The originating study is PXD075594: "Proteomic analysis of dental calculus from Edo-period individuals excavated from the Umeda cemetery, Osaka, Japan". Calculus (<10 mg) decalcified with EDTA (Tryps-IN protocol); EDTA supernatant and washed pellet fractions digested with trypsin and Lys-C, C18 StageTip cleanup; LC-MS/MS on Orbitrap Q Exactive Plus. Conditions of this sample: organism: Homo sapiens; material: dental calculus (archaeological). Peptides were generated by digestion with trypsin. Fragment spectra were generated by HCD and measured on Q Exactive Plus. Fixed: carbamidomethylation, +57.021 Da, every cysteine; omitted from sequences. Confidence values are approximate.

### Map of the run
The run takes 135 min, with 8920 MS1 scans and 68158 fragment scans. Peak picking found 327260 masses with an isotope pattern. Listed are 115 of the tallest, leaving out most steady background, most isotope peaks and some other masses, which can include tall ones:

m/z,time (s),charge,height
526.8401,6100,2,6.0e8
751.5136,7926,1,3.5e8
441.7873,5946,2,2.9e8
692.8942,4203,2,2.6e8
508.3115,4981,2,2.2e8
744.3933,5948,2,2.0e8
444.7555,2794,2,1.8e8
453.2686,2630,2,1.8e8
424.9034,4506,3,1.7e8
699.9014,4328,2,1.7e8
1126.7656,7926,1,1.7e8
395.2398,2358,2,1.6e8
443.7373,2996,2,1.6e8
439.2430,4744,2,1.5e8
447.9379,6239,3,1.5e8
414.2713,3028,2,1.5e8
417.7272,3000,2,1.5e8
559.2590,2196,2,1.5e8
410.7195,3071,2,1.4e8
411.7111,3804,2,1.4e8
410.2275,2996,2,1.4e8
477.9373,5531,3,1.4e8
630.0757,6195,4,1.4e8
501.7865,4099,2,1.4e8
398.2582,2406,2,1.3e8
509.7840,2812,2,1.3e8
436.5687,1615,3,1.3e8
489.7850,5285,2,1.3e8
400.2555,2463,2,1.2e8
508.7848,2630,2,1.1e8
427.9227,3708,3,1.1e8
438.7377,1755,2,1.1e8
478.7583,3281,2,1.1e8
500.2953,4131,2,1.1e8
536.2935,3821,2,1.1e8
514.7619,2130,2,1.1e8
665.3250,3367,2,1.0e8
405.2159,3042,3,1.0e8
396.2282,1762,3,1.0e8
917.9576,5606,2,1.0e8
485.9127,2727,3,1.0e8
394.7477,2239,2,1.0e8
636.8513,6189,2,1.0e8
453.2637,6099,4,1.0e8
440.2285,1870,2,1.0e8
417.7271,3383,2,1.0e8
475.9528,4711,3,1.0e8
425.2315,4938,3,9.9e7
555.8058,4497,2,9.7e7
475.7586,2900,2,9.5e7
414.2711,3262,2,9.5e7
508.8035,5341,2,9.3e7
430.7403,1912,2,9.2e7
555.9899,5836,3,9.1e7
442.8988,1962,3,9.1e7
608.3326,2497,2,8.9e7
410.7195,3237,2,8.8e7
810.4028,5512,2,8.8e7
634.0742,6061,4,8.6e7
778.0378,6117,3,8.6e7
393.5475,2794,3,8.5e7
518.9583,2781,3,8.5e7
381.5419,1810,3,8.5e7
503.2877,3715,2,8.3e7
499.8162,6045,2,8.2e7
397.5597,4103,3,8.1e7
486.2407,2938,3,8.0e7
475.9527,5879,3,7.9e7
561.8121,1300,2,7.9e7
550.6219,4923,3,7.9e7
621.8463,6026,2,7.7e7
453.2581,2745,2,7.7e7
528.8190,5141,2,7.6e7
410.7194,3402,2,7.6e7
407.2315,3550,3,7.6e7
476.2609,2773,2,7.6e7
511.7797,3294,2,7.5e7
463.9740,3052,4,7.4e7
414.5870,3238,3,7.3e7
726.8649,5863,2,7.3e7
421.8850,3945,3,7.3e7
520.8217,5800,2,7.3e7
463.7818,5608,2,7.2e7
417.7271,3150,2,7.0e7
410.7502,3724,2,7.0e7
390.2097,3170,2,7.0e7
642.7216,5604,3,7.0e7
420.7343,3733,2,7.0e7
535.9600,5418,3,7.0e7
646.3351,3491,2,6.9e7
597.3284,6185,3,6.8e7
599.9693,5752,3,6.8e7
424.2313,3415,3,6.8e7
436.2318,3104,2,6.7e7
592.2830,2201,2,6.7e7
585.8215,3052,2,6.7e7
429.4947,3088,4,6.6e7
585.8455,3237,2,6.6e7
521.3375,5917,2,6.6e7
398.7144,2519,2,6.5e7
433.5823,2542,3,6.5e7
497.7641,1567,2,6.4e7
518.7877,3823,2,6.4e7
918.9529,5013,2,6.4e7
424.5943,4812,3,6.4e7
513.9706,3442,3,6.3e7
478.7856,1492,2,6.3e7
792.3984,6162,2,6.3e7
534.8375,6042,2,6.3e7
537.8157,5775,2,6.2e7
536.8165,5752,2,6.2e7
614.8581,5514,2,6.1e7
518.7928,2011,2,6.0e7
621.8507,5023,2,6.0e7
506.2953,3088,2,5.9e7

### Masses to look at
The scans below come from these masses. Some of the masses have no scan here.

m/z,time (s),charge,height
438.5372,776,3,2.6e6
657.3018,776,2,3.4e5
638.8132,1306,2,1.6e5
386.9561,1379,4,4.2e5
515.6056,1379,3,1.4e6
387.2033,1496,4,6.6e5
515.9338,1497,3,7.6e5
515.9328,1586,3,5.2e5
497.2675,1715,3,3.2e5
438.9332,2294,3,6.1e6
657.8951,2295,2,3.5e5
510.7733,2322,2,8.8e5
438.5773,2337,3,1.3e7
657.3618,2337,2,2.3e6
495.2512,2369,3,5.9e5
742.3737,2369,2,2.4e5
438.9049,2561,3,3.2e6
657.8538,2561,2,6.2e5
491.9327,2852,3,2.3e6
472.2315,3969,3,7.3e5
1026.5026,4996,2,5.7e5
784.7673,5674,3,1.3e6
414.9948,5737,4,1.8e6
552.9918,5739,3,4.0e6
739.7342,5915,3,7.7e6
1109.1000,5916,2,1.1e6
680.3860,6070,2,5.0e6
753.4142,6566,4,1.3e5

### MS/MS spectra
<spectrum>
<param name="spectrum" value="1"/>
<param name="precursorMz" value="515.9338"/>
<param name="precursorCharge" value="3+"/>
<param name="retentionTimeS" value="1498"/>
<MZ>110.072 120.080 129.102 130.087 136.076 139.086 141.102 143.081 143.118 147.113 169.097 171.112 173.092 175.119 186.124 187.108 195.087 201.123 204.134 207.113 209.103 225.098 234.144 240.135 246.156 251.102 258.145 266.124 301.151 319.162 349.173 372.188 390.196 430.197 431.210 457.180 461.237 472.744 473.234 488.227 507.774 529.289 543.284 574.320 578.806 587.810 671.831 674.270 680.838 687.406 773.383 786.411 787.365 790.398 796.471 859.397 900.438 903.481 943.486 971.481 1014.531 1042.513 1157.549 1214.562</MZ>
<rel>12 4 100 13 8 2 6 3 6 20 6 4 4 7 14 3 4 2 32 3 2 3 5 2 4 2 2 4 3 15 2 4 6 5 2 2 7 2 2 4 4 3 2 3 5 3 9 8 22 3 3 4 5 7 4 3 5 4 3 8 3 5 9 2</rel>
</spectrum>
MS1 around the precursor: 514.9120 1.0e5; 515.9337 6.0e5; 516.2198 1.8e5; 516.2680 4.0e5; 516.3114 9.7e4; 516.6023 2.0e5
Peak identities: y1 +K 147.113 | y2 +G 204.134 | y3 +N[+0.9840] 319.162 | y4 +A 390.196 | y5 +A 461.237 | y6 +L 574.320 | y7 +L 687.406 | y11^2 587.810 | y13^2 +GQ[+0.9840] 680.838 | b2 +GK 186.124 | b4 +GQ[+0.9840] 372.188 | b8 859.397 | b8^2 430.197 | b10^2 +LL 543.284 | b11^2 +A 578.806 | b13^2 +AN[+0.9840] 671.831 | y1-H2O 129.102 | y1-NH3 130.087 | y2-NH3 187.108 | y3-H2O 301.151 | b2-NH3 169.097
Suggested sequence: GKGQ[+0.9840]ERSDLLAAN[+0.9840]GK
Probability correct: 0.98

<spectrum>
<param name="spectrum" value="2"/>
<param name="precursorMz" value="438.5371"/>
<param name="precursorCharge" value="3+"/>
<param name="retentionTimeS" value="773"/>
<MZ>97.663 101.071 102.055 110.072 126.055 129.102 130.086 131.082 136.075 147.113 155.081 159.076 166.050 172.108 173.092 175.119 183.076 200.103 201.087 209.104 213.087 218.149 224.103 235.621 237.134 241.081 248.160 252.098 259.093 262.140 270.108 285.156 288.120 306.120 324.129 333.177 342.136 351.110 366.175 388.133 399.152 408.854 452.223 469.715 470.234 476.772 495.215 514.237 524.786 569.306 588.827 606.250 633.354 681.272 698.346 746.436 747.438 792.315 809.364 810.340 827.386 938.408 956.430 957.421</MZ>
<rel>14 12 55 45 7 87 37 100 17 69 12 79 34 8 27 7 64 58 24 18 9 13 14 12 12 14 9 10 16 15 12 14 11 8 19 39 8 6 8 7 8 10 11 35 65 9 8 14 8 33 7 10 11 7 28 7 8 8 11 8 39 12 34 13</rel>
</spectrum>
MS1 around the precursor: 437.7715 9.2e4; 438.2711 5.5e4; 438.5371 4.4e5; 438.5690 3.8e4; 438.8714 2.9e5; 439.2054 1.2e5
Peak identities: y1 +K 147.113 | y2 +D 262.140 | y3 +A 333.177 | y4 +H 470.234 | y4^2 235.621 | y5 +V 569.306 | y5^2 285.156 | y6 +E 698.346 | y7 +E 827.386 | y8 +E 956.430 | y9^2 +A 514.237 | b2 +AQ 200.103 | y1-H2O 129.102 | y1-NH3 130.086 | y4-H2O 452.223 | y8-H2O^2 469.715 | b2-NH3 183.076 | b3-NH3 270.108 | a2 172.108 | internal SA-CO 131.082 | internal SA 159.076 | internal AE-CO 173.092 | internal AE 201.087 | internal HA 209.104 | internal VH 237.134 | internal EE-H2O 241.081 | internal EE 259.093 | internal SAE 288.120 | internal HAD 324.129 | internal EVH 366.175 | internal EEE 388.133 | immonium Q 101.071 | immonium E 102.055 | immonium H 110.072
Suggested sequence: AQSAEEEVHADK
Probability correct: 0.99

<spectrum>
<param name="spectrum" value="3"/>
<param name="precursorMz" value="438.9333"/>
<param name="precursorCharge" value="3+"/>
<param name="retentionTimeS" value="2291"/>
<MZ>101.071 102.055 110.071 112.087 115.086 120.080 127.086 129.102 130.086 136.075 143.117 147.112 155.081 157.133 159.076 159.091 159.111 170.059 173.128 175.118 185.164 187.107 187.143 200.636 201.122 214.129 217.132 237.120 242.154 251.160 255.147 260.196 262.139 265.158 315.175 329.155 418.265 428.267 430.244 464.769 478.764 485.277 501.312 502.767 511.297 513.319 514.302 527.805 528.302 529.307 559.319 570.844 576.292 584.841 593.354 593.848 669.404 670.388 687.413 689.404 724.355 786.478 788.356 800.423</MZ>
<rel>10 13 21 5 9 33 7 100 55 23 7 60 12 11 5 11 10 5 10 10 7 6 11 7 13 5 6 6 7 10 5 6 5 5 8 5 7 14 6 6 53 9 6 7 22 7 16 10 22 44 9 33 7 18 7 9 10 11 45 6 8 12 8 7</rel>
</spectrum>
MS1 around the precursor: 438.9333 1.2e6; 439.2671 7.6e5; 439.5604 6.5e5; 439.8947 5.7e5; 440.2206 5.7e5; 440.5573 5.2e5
Peak identities: y1 +K 147.112 | y2 +I 260.196 | y6 687.413 | y7 +V 786.478 | b2 +GR 214.129 | b3 +T 315.175 | b5 +LT 529.307 | b5^2 265.158 | b8 +VGD 800.423 | b9^2 +R 478.764 | b10^2 +V 528.302 | b11^2 +I 584.841 | y1-H2O 129.102 | y1-NH3 130.086 | y6-H2O 669.404 | y6-NH3 670.388 | b5-H2O 511.297 | a5 501.312 | internal TV-CO 173.128 | internal TV 201.122 | internal GDR 329.155 | immonium R-NH3 112.087
Suggested sequence: GRTLTVGDRVIK
Probability correct: 0.99

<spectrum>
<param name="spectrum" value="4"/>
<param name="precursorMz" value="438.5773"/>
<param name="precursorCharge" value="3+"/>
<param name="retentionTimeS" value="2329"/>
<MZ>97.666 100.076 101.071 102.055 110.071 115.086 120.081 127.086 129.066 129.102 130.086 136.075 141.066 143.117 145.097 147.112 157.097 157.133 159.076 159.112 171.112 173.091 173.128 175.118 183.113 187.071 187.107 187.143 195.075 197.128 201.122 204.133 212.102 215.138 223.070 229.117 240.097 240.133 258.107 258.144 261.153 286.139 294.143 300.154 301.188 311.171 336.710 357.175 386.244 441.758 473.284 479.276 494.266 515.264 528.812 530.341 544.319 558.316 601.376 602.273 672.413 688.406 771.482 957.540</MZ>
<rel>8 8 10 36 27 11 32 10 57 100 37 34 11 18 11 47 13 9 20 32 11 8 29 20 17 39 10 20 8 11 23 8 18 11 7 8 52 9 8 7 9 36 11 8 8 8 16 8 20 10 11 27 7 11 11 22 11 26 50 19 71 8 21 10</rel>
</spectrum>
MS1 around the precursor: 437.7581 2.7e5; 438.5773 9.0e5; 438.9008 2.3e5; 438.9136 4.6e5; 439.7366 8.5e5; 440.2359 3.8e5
Peak identities: y1 +K 147.112 | y4 +NIR 530.341 | y5 +A 601.376 | y5^2 301.188 | y6 +A 672.413 | y6^2 336.710 | y7 +V 771.482 | y7^2 386.244 | y9 +GE 957.540 | y9^2 479.276 | y10^2 +V 528.812 | b2 +EQ 258.107 | b3 +V 357.175 | y1-H2O 129.102 | y1-NH3 130.086 | y8-H2O^2 441.758 | b2-H2O 240.097 | a1 102.055 | internal VGE 286.139 | internal EVA 300.154 | immonium Q 101.071
Suggested sequence: EQVGEVAANIRK
Probability correct: 0.99

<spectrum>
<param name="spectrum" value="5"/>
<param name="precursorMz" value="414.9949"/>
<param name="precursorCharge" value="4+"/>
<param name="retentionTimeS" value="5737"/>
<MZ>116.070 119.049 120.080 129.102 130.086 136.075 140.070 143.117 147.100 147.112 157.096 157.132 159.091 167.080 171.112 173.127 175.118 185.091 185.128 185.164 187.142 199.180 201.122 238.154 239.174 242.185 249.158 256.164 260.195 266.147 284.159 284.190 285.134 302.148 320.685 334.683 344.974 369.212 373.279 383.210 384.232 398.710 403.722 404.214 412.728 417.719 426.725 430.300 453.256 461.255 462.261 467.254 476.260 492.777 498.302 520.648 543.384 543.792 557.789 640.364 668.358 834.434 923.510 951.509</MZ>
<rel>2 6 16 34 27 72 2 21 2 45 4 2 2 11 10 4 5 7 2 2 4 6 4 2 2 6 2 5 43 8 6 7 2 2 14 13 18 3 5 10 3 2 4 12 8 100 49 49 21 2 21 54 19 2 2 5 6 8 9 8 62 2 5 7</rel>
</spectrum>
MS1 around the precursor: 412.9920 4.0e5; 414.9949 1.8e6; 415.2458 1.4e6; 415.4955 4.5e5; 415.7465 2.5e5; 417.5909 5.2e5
Peak identities: y1 +K 147.112 | y2 +I 260.195 | y3 +I 373.279 | y3^2 187.142 | y4 +G 430.300 | y5 +L 543.384 | b4 384.232 | b6 +FH 668.358 | b6^2 334.683 | b7^2 +P 383.210 | b8^2 +S 426.725 | b9 +V 951.509 | b9^2 476.260 | b10^2 +Y 557.789 | y1-H2O 129.102 | y1-NH3 130.086 | y2-H2O 242.185 | b8-H2O 834.434 | b8-H2O^2 417.719 | b9-H2O^2 467.254 | a6 640.364 | a9 923.510 | internal GL-CO 143.117 | internal PS-CO 157.096 | internal PS-H2O 167.080 | internal GL 171.112 | internal PS 185.091 | internal PSV-H2O 266.147 | internal PSV 284.159 | internal FH 285.134 | immonium F 120.080 | immonium Y 136.075
Suggested sequence: GGLRFHPSVYLGIIK
Probability correct: 0.99

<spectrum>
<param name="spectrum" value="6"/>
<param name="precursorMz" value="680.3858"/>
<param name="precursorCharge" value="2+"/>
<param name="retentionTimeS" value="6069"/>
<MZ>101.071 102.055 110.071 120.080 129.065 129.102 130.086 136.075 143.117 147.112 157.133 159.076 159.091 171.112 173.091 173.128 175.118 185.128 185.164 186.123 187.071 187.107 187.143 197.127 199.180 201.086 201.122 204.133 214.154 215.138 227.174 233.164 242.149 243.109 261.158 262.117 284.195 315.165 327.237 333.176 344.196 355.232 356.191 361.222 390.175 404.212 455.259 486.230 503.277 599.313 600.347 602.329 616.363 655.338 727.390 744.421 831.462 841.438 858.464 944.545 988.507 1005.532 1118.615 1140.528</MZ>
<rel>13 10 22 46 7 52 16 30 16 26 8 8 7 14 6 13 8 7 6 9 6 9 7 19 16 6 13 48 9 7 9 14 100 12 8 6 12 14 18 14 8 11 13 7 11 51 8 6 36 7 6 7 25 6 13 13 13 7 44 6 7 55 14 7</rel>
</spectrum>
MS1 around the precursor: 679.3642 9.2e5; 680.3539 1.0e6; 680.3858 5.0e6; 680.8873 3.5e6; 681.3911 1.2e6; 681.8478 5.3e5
Peak identities: y1 +K 147.112 | y2 +G 204.133 | y3 +E 333.176 | y4 +A 404.212 | y5 +V 503.277 | y6 +L 616.363 | y7 +Q 744.421 | y8 +N 858.464 | y9 +F 1005.532 | y10 +L 1118.615 | b2 +AG 129.065 | b3 +L 242.149 | b4 +L 355.232 | y1-H2O 129.102 | y1-NH3 130.086 | y2-H2O 186.123 | y2-NH3 187.107 | y3-H2O 315.165 | y8-NH3 841.438 | y9-NH3 988.507 | b6-NH3 599.313 | a2 101.071 | a3 214.154 | a4 327.237 | internal GL-CO 143.117 | internal EG-CO 159.076 | internal GL 171.112 | internal AE-CO 173.091 | internal EG 187.071 | internal LL-CO 199.180 | internal AE 201.086 | internal LL 227.174 | internal LF-CO 233.164 | internal NQ 243.109 | internal LF 261.158 | internal FN 262.117 | internal GLL 284.195 | internal NQL 356.191 | internal FNQ 390.175 | internal NQLV 455.259 | immonium E 102.055 | immonium F 120.080
Suggested sequence: AGLLFNQLVAEGK
Probability correct: 0.99

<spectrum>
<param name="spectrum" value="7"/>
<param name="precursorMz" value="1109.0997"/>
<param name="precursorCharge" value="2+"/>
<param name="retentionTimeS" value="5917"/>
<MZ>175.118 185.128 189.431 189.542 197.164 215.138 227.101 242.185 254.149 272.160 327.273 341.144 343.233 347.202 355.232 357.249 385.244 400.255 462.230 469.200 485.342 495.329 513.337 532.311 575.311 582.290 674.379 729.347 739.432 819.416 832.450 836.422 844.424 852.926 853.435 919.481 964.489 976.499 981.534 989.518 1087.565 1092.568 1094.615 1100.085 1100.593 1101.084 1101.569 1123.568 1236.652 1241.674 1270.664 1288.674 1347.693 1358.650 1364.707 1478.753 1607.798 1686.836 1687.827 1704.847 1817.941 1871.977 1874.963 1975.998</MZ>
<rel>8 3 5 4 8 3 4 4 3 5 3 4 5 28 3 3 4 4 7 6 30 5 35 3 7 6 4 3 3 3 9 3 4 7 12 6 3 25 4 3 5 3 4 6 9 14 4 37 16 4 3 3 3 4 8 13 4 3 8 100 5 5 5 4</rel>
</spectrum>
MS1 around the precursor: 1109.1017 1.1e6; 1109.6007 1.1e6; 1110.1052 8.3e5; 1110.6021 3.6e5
Peak identities: y1 +R 175.118 | y3 +TA 347.202 | y4 +D 462.230 | y5 +L 575.311 | y6 +V 674.379 | y8 +GT 832.450 | y9 +S 919.481 | y10 +G 976.499 | y11 +F 1123.568 | y12 +I 1236.652 | y13 +Q 1364.707 | y14 +N 1478.753 | y15 +E 1607.798 | y16 +P 1704.847 | y16^2 852.926 | y17 +L 1817.941 | y18 +G 1874.963 | y19 +T 1975.998 | b2 +KI 242.185 | b3 +T 343.233 | b4 +G 400.255 | b5 +L 513.337 | b7 +PE 739.432 | b9 +NQ 981.534 | b10 +I 1094.615 | b11 +F 1241.674 | y13-NH3 1347.693 | y16-H2O 1686.836 | y16-NH3 1687.827 | b5-H2O 495.329 | a5 485.342 | parent-H2O^2 1100.085 | internal IT 215.138 | internal PE 227.101 | internal ITG-H2O 254.149 | internal ITG 272.160 | internal PEN 341.144 | internal ITGL 385.244 | internal PENQ 469.200 | internal PENQI 582.290 | y16^2+i 853.435 | parent-H2O^2+i 1100.593
Suggested sequence: KITGLPENQIFGSGTVLDTAR
Probability correct: 0.99

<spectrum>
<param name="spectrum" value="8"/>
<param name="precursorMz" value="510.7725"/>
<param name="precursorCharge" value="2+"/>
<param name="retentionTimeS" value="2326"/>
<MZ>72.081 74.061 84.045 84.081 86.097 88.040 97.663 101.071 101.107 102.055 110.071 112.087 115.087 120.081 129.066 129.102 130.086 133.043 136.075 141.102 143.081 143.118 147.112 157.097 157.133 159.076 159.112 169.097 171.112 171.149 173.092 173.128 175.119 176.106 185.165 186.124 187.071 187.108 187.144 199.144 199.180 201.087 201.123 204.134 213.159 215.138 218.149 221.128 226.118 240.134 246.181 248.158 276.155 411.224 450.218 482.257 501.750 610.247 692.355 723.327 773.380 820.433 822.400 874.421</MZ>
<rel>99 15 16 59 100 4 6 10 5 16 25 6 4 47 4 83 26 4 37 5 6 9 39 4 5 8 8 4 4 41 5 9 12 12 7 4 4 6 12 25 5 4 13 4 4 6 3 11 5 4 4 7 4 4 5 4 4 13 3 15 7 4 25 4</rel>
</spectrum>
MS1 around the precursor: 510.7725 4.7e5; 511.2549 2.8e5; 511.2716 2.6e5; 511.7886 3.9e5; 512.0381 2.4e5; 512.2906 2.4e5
Peak identities: y1 +K 147.112 | y2 +T 248.158 | y4 +DS 450.218 | y5 +C 610.247 | y6 +L 723.327 | y7 +V 822.400 | b2 +VV 199.144 | b7 773.380 | b8 +T 874.421 | y1-H2O 129.102 | y1-NH3 130.086 | a2 171.149 | internal VL-CO 185.165 | internal VL 213.159 | immonium V 72.081 | immonium T 74.061 | immonium K-NH3 84.081 | immonium L/I 86.097 | immonium D 88.040 | immonium K 101.107 | immonium C(cam) 133.043
Suggested sequence: VVVLCDSTK
Probability correct: 0.99

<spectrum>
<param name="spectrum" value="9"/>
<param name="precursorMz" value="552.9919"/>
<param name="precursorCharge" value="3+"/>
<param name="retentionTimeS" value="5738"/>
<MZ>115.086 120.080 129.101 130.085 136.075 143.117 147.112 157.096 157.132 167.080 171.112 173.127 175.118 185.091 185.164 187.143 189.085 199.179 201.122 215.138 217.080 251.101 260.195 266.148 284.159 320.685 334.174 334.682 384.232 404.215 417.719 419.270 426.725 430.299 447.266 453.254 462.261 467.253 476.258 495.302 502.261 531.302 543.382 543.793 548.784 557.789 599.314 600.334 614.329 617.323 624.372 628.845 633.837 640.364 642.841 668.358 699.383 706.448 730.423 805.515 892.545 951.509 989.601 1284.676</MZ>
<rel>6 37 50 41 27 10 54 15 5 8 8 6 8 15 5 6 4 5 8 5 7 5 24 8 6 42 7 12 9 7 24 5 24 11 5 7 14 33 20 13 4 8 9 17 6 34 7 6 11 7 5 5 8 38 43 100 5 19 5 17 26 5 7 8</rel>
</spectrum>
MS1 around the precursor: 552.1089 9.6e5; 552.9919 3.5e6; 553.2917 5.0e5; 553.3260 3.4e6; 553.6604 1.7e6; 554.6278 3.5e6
Same neutral mass as scan 5, in a different charge state and at about the same time. The peaks in common include scan 5's b9, b9^2, b10^2, y1, y2, y3^2, y4 and y5.
Peak identities: y1 +K 147.112 | y2 +I 260.195 | y3^2 +I 187.143 | y4 +G 430.299 | y5 +L 543.382 | y6 +Y 706.448 | y7 +V 805.515 | y8 +S 892.545 | y9 +P 989.601 | y9^2 495.302 | b4 384.232 | b5 +F 531.302 | b6 +H 668.358 | b6^2 334.682 | b8^2 +PS 426.725 | b9 +V 951.509 | b9^2 476.258 | b10^2 +Y 557.789 | b11^2 +L 614.329 | b12 +G 1284.676 | b12^2 642.841 | b13^2 +I 699.383 | y1-H2O 129.101 | y1-NH3 130.085 | y11-NH3^2 628.845 | b8-H2O^2 417.719 | b9-H2O^2 467.253 | b10-H2O^2 548.784 | b12-H2O^2 633.837 | a6 640.364 | internal GL-CO 143.117 | internal PS-CO 157.096 | internal PS-H2O 167.080 | internal GL 171.112 | internal PS 185.091 | internal PSV-H2O 266.148 | internal PSV 284.159 | internal YLG 334.174 | internal PSVYLG 617.323 | immonium F 120.080 | immonium Y 136.075
Suggested sequence: GGLRFHPSVYLGIIK
Probability correct: 0.99

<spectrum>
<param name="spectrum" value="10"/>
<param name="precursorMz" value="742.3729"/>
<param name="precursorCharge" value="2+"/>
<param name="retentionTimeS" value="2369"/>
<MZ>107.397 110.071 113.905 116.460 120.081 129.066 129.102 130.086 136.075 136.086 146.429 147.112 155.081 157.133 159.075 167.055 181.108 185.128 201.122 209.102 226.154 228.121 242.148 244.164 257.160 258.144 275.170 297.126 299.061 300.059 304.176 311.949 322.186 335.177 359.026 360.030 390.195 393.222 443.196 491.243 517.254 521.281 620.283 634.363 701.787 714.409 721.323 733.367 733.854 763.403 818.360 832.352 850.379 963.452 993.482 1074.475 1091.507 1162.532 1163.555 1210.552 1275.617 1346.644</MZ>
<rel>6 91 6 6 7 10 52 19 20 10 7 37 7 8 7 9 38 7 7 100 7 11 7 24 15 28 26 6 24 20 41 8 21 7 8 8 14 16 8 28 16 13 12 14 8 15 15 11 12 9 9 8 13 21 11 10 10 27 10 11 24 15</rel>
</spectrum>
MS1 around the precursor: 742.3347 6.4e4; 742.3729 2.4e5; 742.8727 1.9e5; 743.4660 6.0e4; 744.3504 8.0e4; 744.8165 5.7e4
Peak identities: y1 +K 147.112 | y2 +Q 275.170 | y3 +D 390.195 | y4 +T 491.243 | y6 +SE[+14.0157] 721.323 | y7 +E 850.379 | y8 +L 963.452 | y9 +Q 1091.507 | y11 +LA 1275.617 | b2 +HA 209.102 | b3 +L 322.186 | b4 +A 393.222 | b5 +Q 521.281 | b6 +L 634.363 | b7 +E 763.403 | b9 +SE[+14.0157] 993.482 | y1-H2O 129.102 | y1-NH3 130.086 | y2-H2O 257.160 | y2-NH3 258.144 | y7-H2O 832.352 | y9-NH3 1074.475 | b3-H2O 304.176 | a2 181.108 | parent-H2O^2 733.367 | parent-NH3^2 733.854 | internal AL-CO 157.133 | internal AL 185.128 | internal QL 242.148 | immonium H 110.071
Suggested sequence: HALAQLESE[+14.0157]TDQK
Probability correct: 0.80

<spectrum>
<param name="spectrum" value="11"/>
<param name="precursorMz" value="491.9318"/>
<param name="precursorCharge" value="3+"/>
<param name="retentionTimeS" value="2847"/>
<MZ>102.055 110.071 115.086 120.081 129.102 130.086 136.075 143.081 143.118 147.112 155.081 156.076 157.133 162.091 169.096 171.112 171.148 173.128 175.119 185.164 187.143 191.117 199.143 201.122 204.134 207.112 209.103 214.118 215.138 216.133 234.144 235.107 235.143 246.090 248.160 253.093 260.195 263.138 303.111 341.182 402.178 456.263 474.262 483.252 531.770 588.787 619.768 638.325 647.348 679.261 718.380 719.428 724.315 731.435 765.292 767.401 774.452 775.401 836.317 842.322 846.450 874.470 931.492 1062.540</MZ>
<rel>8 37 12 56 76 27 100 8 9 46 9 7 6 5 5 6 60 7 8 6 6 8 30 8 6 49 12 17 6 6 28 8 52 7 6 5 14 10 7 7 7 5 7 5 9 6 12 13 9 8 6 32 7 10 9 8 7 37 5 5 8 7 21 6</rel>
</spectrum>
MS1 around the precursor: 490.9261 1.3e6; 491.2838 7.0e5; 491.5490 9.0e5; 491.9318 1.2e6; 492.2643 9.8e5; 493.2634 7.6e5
Peak identities: y1 +K 147.112 | y2 +S 234.144 | y6 647.348 | y7 +A 718.380 | y8 +G 775.401 | y9 +V 874.470 | y10 +G 931.492 | y11 +M 1062.540 | y11^2 531.770 | y12^2 +N 588.787 | y13^2 +V 638.325 | b2 +VV 199.143 | y1-H2O 129.102 | y1-NH3 130.086 | y2-H2O 216.133 | a2 171.148 | internal GVG 214.118 | internal NMG 303.111 | internal VNMG 402.178
Suggested sequence: VVVNMGVGAAARDSK
Probability correct: 0.99

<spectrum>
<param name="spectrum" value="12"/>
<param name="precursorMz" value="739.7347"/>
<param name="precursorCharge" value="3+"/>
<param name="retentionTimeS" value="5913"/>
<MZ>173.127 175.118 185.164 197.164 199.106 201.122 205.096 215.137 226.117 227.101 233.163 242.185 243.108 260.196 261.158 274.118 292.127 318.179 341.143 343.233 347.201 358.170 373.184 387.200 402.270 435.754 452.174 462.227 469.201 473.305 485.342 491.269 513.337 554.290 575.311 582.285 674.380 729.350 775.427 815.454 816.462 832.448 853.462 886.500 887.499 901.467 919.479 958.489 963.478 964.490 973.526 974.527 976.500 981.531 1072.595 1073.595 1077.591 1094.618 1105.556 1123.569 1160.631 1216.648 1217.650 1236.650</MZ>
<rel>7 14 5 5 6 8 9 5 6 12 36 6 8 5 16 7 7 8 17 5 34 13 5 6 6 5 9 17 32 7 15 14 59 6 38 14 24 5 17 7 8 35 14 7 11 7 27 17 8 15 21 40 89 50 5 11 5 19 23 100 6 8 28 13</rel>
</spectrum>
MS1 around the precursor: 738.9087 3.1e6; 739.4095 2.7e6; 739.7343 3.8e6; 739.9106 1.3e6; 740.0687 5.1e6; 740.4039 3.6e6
Same neutral mass as scan 7, at another charge and at about the same time. Recurring here: scan 7's y4, y5, y6, y8, y9, y10, y11 and y12.
Peak identities: y1 +R 175.118 | y3 +TA 347.201 | y4 +D 462.227 | y5 +L 575.311 | y6 +V 674.380 | y7 +T 775.427 | y8 +G 832.448 | y9 +S 919.479 | y10 +G 976.500 | y11 +F 1123.569 | y12 +I 1236.650 | b2 +KI 242.185 | b3 +T 343.233 | b5 +GL 513.337 | b9 981.531 | b9^2 491.269 | b10 +I 1094.618 | y9-H2O 901.467 | y10-H2O 958.489 | y11-H2O 1105.556 | b10-NH3 1077.591 | a5 485.342 | internal TV-CO 173.127 | internal PE-CO 199.106 | internal TV 201.122 | internal FG 205.096 | internal IT 215.137 | internal PE 227.101 | internal IF-CO 233.163 | internal NQ 243.108 | internal IF 261.158 | internal FGS-H2O 274.118 | internal FGS 292.127 | internal IFG 318.179 | internal PEN 341.143 | internal PENQ 469.201 | internal PENQI 582.285 | internal PENQIF 729.350
Suggested sequence: KITGLPENQIFGSGTVLDTAR
Probability correct: 0.99

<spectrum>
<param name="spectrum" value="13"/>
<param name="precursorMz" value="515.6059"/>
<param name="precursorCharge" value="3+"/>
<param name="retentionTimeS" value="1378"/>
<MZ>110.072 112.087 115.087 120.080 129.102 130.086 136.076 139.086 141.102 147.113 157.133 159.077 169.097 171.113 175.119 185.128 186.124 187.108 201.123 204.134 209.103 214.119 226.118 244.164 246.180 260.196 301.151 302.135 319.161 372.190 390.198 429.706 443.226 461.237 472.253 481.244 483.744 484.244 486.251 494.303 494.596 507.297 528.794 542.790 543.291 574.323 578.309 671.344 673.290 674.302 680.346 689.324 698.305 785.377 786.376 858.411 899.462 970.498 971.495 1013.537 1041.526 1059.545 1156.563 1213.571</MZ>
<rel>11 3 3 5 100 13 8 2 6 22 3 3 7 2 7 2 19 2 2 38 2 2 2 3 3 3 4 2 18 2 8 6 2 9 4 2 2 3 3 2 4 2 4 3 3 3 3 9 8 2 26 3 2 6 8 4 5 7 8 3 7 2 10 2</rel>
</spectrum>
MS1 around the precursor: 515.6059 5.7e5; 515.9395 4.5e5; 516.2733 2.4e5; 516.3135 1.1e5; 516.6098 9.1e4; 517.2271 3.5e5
Against scan 1, this peptide measures about 0.98 Da lighter. Shared peaks include that scan's b2, y1, y2, y3, y4, y5 and y6. Shifted by that mass, divided by the ion's charge: scan 1's b8 to 858.411, b8^2 to 429.706, b10^2 to 542.790, b11^2 to 578.309, b13^2 to 671.344.
Peak identities: y1 +K 147.113 | y2 +G 204.134 | y3 +N[+0.9840] 319.161 | y4 +A 390.198 | y5 +A 461.237 | y6 +L 574.323 | y13^2 680.346 | b2 +GK 186.124 | b7^2 372.190 | b8 +D 858.411 | b8^2 429.706 | b9 +L 971.495 | b9^2 486.251 | b10^2 +L 542.790 | b11^2 +A 578.309 | b13^2 +AN[+0.9840] 671.344 | y1-H2O 129.102 | y1-NH3 130.086 | y2-NH3 187.108 | y3-H2O 301.151 | y3-NH3 302.135 | b2-NH3 169.097 | b3-NH3 226.118 | internal LA-CO 157.133 | internal LA 185.128 | internal KGQE 443.226 | internal RSDL 472.253 | immonium R-NH3 112.087 | b10^2+i 543.291
Suggested sequence: GKGQERSDLLAAN[+0.9840]GK
Probability correct: 0.99

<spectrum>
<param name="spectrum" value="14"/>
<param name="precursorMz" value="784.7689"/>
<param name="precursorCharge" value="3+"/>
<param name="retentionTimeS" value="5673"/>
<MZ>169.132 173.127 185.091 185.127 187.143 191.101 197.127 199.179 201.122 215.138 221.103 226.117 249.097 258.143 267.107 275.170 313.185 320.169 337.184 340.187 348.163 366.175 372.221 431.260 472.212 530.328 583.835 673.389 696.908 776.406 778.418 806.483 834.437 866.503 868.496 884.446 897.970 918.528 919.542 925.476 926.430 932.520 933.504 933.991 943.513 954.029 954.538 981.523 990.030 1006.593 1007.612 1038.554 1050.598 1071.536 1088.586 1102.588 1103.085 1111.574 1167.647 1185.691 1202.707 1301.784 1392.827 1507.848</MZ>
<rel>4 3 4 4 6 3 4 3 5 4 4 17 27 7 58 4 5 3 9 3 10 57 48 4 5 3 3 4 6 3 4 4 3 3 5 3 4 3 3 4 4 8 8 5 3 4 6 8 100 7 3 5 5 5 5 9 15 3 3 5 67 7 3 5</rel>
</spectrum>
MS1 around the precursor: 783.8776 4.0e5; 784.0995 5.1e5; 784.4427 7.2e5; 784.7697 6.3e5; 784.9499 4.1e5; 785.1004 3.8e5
Peak identities: b2 +IA 185.127 | b3 +Q 313.185 | b8 868.496 | b11^2 +INA 583.835 | b13 +LL 1392.827 | b13^2 696.908 | b14 +D 1507.848 | b17^2 +RAE 932.520 | b18^2 +D 990.030 | b19^2 +P 1038.554 | b20^2 +E 1103.085 | y2-H2O 258.143 | b18-NH3^2 981.523 | parent-H2O^3 778.418 | internal DRAE 472.212
Suggested sequence: IAQLTRANINALLDRAEDPEK as its M+1 isotope
Probability correct: 0.90

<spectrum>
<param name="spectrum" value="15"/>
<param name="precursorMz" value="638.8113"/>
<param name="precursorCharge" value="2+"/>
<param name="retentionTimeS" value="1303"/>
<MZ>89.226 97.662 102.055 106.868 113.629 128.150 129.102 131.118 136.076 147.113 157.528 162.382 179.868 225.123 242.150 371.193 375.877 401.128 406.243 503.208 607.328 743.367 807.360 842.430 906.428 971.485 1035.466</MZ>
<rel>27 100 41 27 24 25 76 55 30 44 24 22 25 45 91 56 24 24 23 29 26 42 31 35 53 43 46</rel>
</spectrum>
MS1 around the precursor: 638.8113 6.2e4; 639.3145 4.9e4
Peak identities: no ion series assigned
Suggested sequence: no peptide assigned

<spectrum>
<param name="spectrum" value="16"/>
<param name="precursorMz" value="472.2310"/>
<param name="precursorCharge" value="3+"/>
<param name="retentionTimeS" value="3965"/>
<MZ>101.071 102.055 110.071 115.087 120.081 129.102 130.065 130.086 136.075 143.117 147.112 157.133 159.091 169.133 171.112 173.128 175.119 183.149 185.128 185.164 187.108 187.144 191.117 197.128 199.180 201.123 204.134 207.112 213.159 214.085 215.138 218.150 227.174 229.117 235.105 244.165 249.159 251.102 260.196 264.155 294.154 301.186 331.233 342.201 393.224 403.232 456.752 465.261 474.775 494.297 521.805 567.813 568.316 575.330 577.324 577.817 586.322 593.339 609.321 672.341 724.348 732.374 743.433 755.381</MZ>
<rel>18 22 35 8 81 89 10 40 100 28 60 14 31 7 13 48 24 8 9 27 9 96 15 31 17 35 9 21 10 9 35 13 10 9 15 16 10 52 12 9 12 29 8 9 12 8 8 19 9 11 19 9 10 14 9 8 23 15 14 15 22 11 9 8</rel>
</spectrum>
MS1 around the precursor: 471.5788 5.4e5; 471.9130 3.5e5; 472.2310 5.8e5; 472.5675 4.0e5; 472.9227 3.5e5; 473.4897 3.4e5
Peak identities: y1 +K 147.112 | y2 +G 204.134 | y3 +P 301.186 | y6 +YAH 672.341 | b2 +TL 215.138 | y1-H2O 129.102 | y1-NH3 130.086 | y2-NH3 187.108 | y7-CH4SO 755.381 | b2-H2O 197.128 | a2 187.144 | immonium H 110.071 | immonium F 120.081 | immonium Y 136.075
Suggested sequence: TLYAFM[+15.9949]YAHPGK
Probability correct: 0.90

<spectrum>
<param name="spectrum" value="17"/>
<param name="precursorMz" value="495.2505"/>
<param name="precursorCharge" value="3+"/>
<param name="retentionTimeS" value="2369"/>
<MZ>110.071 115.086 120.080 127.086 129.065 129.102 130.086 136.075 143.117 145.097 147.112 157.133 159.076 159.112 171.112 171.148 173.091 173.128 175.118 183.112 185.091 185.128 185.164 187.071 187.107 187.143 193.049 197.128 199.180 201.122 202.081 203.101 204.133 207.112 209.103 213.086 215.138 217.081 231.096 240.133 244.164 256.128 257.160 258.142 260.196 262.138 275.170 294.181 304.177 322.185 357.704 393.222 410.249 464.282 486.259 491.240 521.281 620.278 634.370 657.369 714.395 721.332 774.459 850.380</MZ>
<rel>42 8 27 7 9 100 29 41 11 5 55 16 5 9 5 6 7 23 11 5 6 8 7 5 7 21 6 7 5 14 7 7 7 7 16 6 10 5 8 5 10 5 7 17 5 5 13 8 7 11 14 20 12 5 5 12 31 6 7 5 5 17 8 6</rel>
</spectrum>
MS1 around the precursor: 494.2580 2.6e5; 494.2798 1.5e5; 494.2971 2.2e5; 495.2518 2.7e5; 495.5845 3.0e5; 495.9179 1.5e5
Peak identities: y1 +K 147.112 | y2 +Q 275.170 | y4 +TD 491.240 | y6 +SE[+14.0157] 721.332 | y7 +E 850.380 | b2 +HA 209.103 | b3 +L 322.185 | b4 +A 393.222 | b5 +Q 521.281 | b6 +L 634.370 | y1-H2O 129.102 | y1-NH3 130.086 | y2-H2O 257.160 | y2-NH3 258.142 | b3-H2O 304.177 | immonium H 110.071
Suggested sequence: HALAQLESE[+14.0157]TDQK
Probability correct: 0.60
Runners-up: HALAQLESETD[+14.0157]QK (0.20)
Too few site-determining ions to place the modification firmly.

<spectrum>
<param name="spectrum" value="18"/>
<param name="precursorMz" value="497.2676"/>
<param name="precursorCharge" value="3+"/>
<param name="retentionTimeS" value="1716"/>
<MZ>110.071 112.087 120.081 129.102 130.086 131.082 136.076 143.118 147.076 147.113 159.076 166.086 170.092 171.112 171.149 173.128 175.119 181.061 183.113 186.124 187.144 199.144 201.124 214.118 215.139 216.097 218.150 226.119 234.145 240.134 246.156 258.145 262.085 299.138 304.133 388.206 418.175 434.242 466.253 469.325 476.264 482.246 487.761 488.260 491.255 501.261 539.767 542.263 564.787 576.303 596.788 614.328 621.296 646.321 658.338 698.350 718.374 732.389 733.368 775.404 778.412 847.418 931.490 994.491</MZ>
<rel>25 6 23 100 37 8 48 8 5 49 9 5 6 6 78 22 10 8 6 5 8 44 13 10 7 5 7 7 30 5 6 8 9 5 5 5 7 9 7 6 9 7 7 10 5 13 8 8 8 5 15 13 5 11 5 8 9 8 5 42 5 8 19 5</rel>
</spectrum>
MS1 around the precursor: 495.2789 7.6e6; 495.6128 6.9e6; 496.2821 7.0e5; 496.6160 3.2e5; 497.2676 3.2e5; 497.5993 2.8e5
Relative to scan 11, the neutral mass is about 16.01 Da heavier. Recurring here: scan 11's b2, y1, y2, y7, y8 and y10. Shifted by that mass, divided by the ion's charge: that scan's y11^2 to 539.767, y12^2 to 596.788, y13^2 to 646.321.
Peak identities: y1 +K 147.113 | y2 +S 234.145 | y5 +ARD 576.303 | y7 +AA 718.374 | y8 +G 775.404 | y8^2 388.206 | y10 +GV 931.490 | y10^2 466.253 | y11^2 +M[+15.9949] 539.767 | y12^2 +N 596.788 | y13^2 +V 646.321 | b2 +VV 199.144 | y1-H2O 129.102 | y1-NH3 130.086 | y3-H2O^2 166.086 | y12-CH4SO^2 564.787 | b5-NH3 542.263 | b7-NH3 698.350 | a2 171.149 | parent-H2O^3 491.255 | internal VN-CO 186.124 | internal VN 214.118 | internal NM[+15.9949] 262.085 | internal M[+15.9949]GV 304.133 | internal VNM[+15.9949]G 418.175 | immonium R-NH3 112.087
Suggested sequence: VVVNM[+15.9949]GVGAAARDSK
Probability correct: 0.90

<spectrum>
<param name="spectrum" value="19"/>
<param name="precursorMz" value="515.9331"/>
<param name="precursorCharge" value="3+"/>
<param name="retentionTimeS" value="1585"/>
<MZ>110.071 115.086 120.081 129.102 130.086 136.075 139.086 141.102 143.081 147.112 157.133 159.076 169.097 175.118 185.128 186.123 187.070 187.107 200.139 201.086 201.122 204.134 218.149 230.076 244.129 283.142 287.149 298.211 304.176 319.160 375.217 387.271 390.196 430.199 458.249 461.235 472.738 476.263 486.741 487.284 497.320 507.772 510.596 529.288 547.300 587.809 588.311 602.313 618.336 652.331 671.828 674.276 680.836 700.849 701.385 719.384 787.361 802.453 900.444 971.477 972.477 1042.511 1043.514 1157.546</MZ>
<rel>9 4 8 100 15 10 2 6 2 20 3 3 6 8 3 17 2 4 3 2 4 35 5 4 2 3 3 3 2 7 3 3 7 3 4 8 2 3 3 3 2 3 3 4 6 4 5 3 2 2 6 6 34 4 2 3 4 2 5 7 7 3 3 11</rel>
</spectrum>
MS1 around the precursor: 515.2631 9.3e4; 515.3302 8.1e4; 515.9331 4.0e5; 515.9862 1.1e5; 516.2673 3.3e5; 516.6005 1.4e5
The same precursor as scan 1. Recurring here: that scan's b13^2, y1, y2, y3, y4, y5, y11^2 and y13^2.
Peak identities: y1 +K 147.112 | y2 +G 204.134 | y3 +N[+0.9840] 319.160 | y4 +A 390.196 | y5 +A 461.235 | y11^2 587.809 | y12^2 +Q[+0.9840] 652.331 | y13^2 +G 680.836 | b2 +GK 186.123 | b8^2 430.199 | b9 +L 972.477 | b9^2 486.741 | b13^2 671.828 | y1-H2O 129.102 | y1-NH3 130.086 | y2-NH3 187.107 | b2-NH3 169.097 | internal LLA 298.211 | y11^2+i 588.311
Suggested sequence: GKGQ[+0.9840]ERSDLLAAN[+0.9840]GK
Probability correct: 0.95

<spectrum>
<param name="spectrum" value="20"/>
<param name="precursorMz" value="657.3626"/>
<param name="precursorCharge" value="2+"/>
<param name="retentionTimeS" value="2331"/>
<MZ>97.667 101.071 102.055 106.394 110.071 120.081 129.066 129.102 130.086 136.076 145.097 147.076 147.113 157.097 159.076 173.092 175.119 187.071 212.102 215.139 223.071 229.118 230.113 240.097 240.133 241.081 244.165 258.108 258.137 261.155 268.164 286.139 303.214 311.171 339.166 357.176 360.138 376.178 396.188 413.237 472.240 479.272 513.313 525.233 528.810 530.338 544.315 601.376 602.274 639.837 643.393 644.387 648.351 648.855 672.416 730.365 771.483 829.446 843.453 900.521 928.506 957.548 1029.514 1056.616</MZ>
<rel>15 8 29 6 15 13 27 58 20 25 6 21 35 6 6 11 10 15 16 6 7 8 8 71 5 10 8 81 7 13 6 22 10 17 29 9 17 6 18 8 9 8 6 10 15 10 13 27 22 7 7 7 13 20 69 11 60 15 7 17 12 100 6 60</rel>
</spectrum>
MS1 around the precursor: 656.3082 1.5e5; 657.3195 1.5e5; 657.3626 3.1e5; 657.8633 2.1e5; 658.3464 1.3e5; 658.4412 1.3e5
Same neutral mass as scan 4, at another charge and at about the same time. Recurring here: that scan's y1, y4, y5, y6, y7, y9, y9^2 and y10^2.
Peak identities: y1 +K 147.113 | y2 +R 303.214 | y4 +NI 530.338 | y5 +A 601.376 | y6 +A 672.416 | y7 +V 771.483 | y8 +E 900.521 | y9 +G 957.548 | y9^2 479.272 | y10 +V 1056.616 | y10^2 528.810 | b2 +EQ 258.108 | b3 +V 357.176 | y1-H2O 129.102 | y1-NH3 130.086 | y4-NH3 513.313 | b2-H2O 240.097 | b2-NH3 241.081 | b3-H2O 339.166 | b4-H2O 396.188 | b5-H2O 525.233 | a1 102.055 | a2 230.113 | parent-H2O^2 648.351 | parent-NH3^2 648.855 | internal VG 157.097 | internal GE-CO 159.076 | internal GE 187.071 | internal EV 229.118 | internal VGE 286.139 | immonium Q 101.071
Suggested sequence: EQVGEVAANIRK
Probability correct: 0.99

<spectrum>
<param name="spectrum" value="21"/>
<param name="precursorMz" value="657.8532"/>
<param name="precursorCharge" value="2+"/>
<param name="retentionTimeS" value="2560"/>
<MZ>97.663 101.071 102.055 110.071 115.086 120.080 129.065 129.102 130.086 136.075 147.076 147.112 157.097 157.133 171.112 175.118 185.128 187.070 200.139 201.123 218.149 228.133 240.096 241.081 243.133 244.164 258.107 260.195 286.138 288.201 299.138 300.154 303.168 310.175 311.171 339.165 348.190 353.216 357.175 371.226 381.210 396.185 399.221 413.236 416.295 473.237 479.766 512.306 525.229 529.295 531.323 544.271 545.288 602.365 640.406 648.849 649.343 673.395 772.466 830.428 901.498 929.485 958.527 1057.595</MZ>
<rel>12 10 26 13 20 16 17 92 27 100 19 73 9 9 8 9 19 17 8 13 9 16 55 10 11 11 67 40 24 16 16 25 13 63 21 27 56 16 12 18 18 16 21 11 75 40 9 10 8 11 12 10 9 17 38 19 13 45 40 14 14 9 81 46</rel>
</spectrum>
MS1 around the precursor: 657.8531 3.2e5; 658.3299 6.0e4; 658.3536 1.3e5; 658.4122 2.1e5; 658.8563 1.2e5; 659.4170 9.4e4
Against scan 20, this peptide measures about 0.98 Da heavier. The peaks in common include that scan's b2, b3 and y1. Shifted by that mass: that scan's y4 to 531.323, y5 to 602.365, y6 to 673.395, y7 to 772.466, y8 to 901.498.
Peak identities: y1 +K 147.112 | y3 +IR 416.295 | y4 +N[+0.9840] 531.323 | y5 +A 602.365 | y6 +A 673.395 | y7 +V 772.466 | y8 +E 901.498 | y9 +G 958.527 | y9^2 479.766 | y10 +V 1057.595 | y10^2 529.295 | b2 +EQ 258.107 | b3 +V 357.175 | y1-H2O 129.102 | y1-NH3 130.086 | b2-H2O 240.096 | b2-NH3 241.081 | b3-H2O 339.165 | b4-H2O 396.185 | b5-H2O 525.229 | a1 102.055 | parent-H2O^2 648.849 | parent-NH3^2 649.343 | internal VG 157.097 | internal VA 171.112 | internal GE 187.070 | internal QV-CO 200.139 | internal QV 228.133 | internal VGE 286.138 | internal EVA 300.154 | immonium Q 101.071
Suggested sequence: EQVGEVAAN[+0.9840]IRK
Probability correct: 0.99

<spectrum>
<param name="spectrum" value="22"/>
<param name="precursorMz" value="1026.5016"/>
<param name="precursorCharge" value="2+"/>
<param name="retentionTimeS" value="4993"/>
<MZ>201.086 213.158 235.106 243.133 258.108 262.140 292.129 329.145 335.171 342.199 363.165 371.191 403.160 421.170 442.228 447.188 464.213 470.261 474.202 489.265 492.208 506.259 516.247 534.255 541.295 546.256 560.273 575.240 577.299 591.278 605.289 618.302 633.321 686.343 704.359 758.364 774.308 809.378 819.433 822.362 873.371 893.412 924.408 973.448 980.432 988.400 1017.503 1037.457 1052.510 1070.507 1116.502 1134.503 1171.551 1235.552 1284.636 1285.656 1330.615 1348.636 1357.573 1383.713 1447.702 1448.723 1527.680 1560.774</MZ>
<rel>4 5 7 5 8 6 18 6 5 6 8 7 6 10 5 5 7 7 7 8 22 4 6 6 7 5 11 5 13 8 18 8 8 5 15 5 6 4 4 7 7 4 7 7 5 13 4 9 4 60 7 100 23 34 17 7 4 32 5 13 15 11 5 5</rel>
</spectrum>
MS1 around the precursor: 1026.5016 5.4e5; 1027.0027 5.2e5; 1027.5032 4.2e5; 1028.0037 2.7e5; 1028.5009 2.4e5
Peak identities: y2 +DK 262.140 | y5 +GAV 489.265 | y6 +Q[+0.9840] 618.302 | y8 +GM[+15.9949] 822.362 | y10 +SA 980.432 | y11 +G 1037.457 | y12 +P 1134.503 | y13 +T 1235.552 | y14 +L 1348.636 | y15 +V 1447.702 | y16 +I 1560.774 | b2 +AY 235.106 | b3 +G 292.129 | b4 +A 363.165 | b5 +E 492.208 | b6 +I 605.289 | b7 +V 704.359 | y8-CH4SO 758.364 | y11-CH4SO 973.448 | y12-CH4SO 1070.507 | y12-H2O 1116.502 | y13-CH4SO 1171.551 | y14-CH4SO 1284.636 | y14-H2O 1330.615 | y15-CH4SO 1383.713 | b5-H2O 474.202 | b7-H2O 686.343 | a4 335.171 | a5 464.213 | a6 577.299 | parent-H2O^2 1017.503 | internal AE 201.086 | internal IV 213.158 | internal EI 243.133 | internal GAE 258.108 | internal EIV 342.199 | internal GAEI 371.191 | internal YGAE 421.170
Suggested sequence: AYGAEIVLTPGSAGM[+15.9949]Q[+0.9840]GAVDK
Probability correct: 0.99

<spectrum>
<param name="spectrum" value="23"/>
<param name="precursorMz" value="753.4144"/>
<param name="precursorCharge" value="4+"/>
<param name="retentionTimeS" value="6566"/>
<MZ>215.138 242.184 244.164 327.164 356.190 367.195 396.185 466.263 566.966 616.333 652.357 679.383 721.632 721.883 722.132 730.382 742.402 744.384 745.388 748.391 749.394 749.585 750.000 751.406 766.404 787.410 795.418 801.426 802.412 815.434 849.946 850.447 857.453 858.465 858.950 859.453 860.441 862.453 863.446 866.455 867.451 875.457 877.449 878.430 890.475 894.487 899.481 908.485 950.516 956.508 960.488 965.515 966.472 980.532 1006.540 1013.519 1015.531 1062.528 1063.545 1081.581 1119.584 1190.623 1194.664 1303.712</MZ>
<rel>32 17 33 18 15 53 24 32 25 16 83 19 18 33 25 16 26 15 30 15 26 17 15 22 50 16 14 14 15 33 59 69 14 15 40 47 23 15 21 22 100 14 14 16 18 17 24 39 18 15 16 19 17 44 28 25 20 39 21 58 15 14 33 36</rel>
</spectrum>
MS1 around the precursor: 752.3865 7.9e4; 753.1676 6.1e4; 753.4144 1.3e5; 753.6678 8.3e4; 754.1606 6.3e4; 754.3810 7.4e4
Peak identities: y3 +YGK 367.195 | y4 +V 466.263 | y7 +SNV 766.404 | y8 +T 867.451 | y9 +I 980.532 | y10 +T 1081.581 | y11 +L 1194.664 | b2 +IK 242.184 | b9 1119.584 | b10 +A 1190.623 | b11 +I 1303.712 | b11^2 652.357 | b13^2 +PT 751.406 | b14^2 +Q 815.434 | b15^2 +S 858.950 | b16^2 +V 908.485 | y7-H2O 748.391 | b13-H2O^2 742.402 | b15-H2O^2 849.946 | b16-H2O^2 899.481 | b17-NH3^2 956.508 | b18-H2O^2 1006.540 | internal LT 215.138 | internal PTQ 327.164 | y7-H2O+i 749.394 | b15-H2O^2+i 850.447 | b15^2+i 859.453
Suggested sequence: IKAQPFYRDAIPTQSVLTITSNVVYGK as its M+1 isotope
Probability correct: 0.99

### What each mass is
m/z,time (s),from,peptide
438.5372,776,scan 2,AQSAEEEVHADK
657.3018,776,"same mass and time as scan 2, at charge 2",AQSAEEEVHADK
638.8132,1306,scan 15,no label
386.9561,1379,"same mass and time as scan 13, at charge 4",GKGQERSDLLAAN[+0.9840]GK
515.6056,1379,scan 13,GKGQERSDLLAAN[+0.9840]GK
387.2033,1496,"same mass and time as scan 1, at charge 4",GKGQ[+0.9840]ERSDLLAAN[+0.9840]GK
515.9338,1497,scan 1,GKGQ[+0.9840]ERSDLLAAN[+0.9840]GK
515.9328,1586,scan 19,GKGQ[+0.9840]ERSDLLAAN[+0.9840]GK
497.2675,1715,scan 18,VVVNM[+15.9949]GVGAAARDSK
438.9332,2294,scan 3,GRTLTVGDRVIK
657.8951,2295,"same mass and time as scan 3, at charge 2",GRTLTVGDRVIK
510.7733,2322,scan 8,VVVLCDSTK
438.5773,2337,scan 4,EQVGEVAANIRK
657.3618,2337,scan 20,EQVGEVAANIRK
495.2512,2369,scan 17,HALAQLESE[+14.0157]TDQK (uncertain)
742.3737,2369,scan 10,HALAQLESE[+14.0157]TDQK (uncertain)
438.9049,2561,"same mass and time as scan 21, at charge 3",EQVGEVAAN[+0.9840]IRK
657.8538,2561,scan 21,EQVGEVAAN[+0.9840]IRK
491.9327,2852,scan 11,VVVNMGVGAAARDSK
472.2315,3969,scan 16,TLYAFM[+15.9949]YAHPGK
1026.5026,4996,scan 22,AYGAEIVLTPGSAGM[+15.9949]Q[+0.9840]GAVDK
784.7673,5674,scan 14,IAQLTRANINALLDRAEDPEK as its M+1 isotope
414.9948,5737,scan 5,GGLRFHPSVYLGIIK
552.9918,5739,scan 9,GGLRFHPSVYLGIIK
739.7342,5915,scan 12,KITGLPENQIFGSGTVLDTAR
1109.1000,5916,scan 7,KITGLPENQIFGSGTVLDTAR
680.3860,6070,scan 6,AGLLFNQLVAEGK
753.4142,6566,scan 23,IKAQPFYRDAIPTQSVLTITSNVVYGK as its M+1 isotope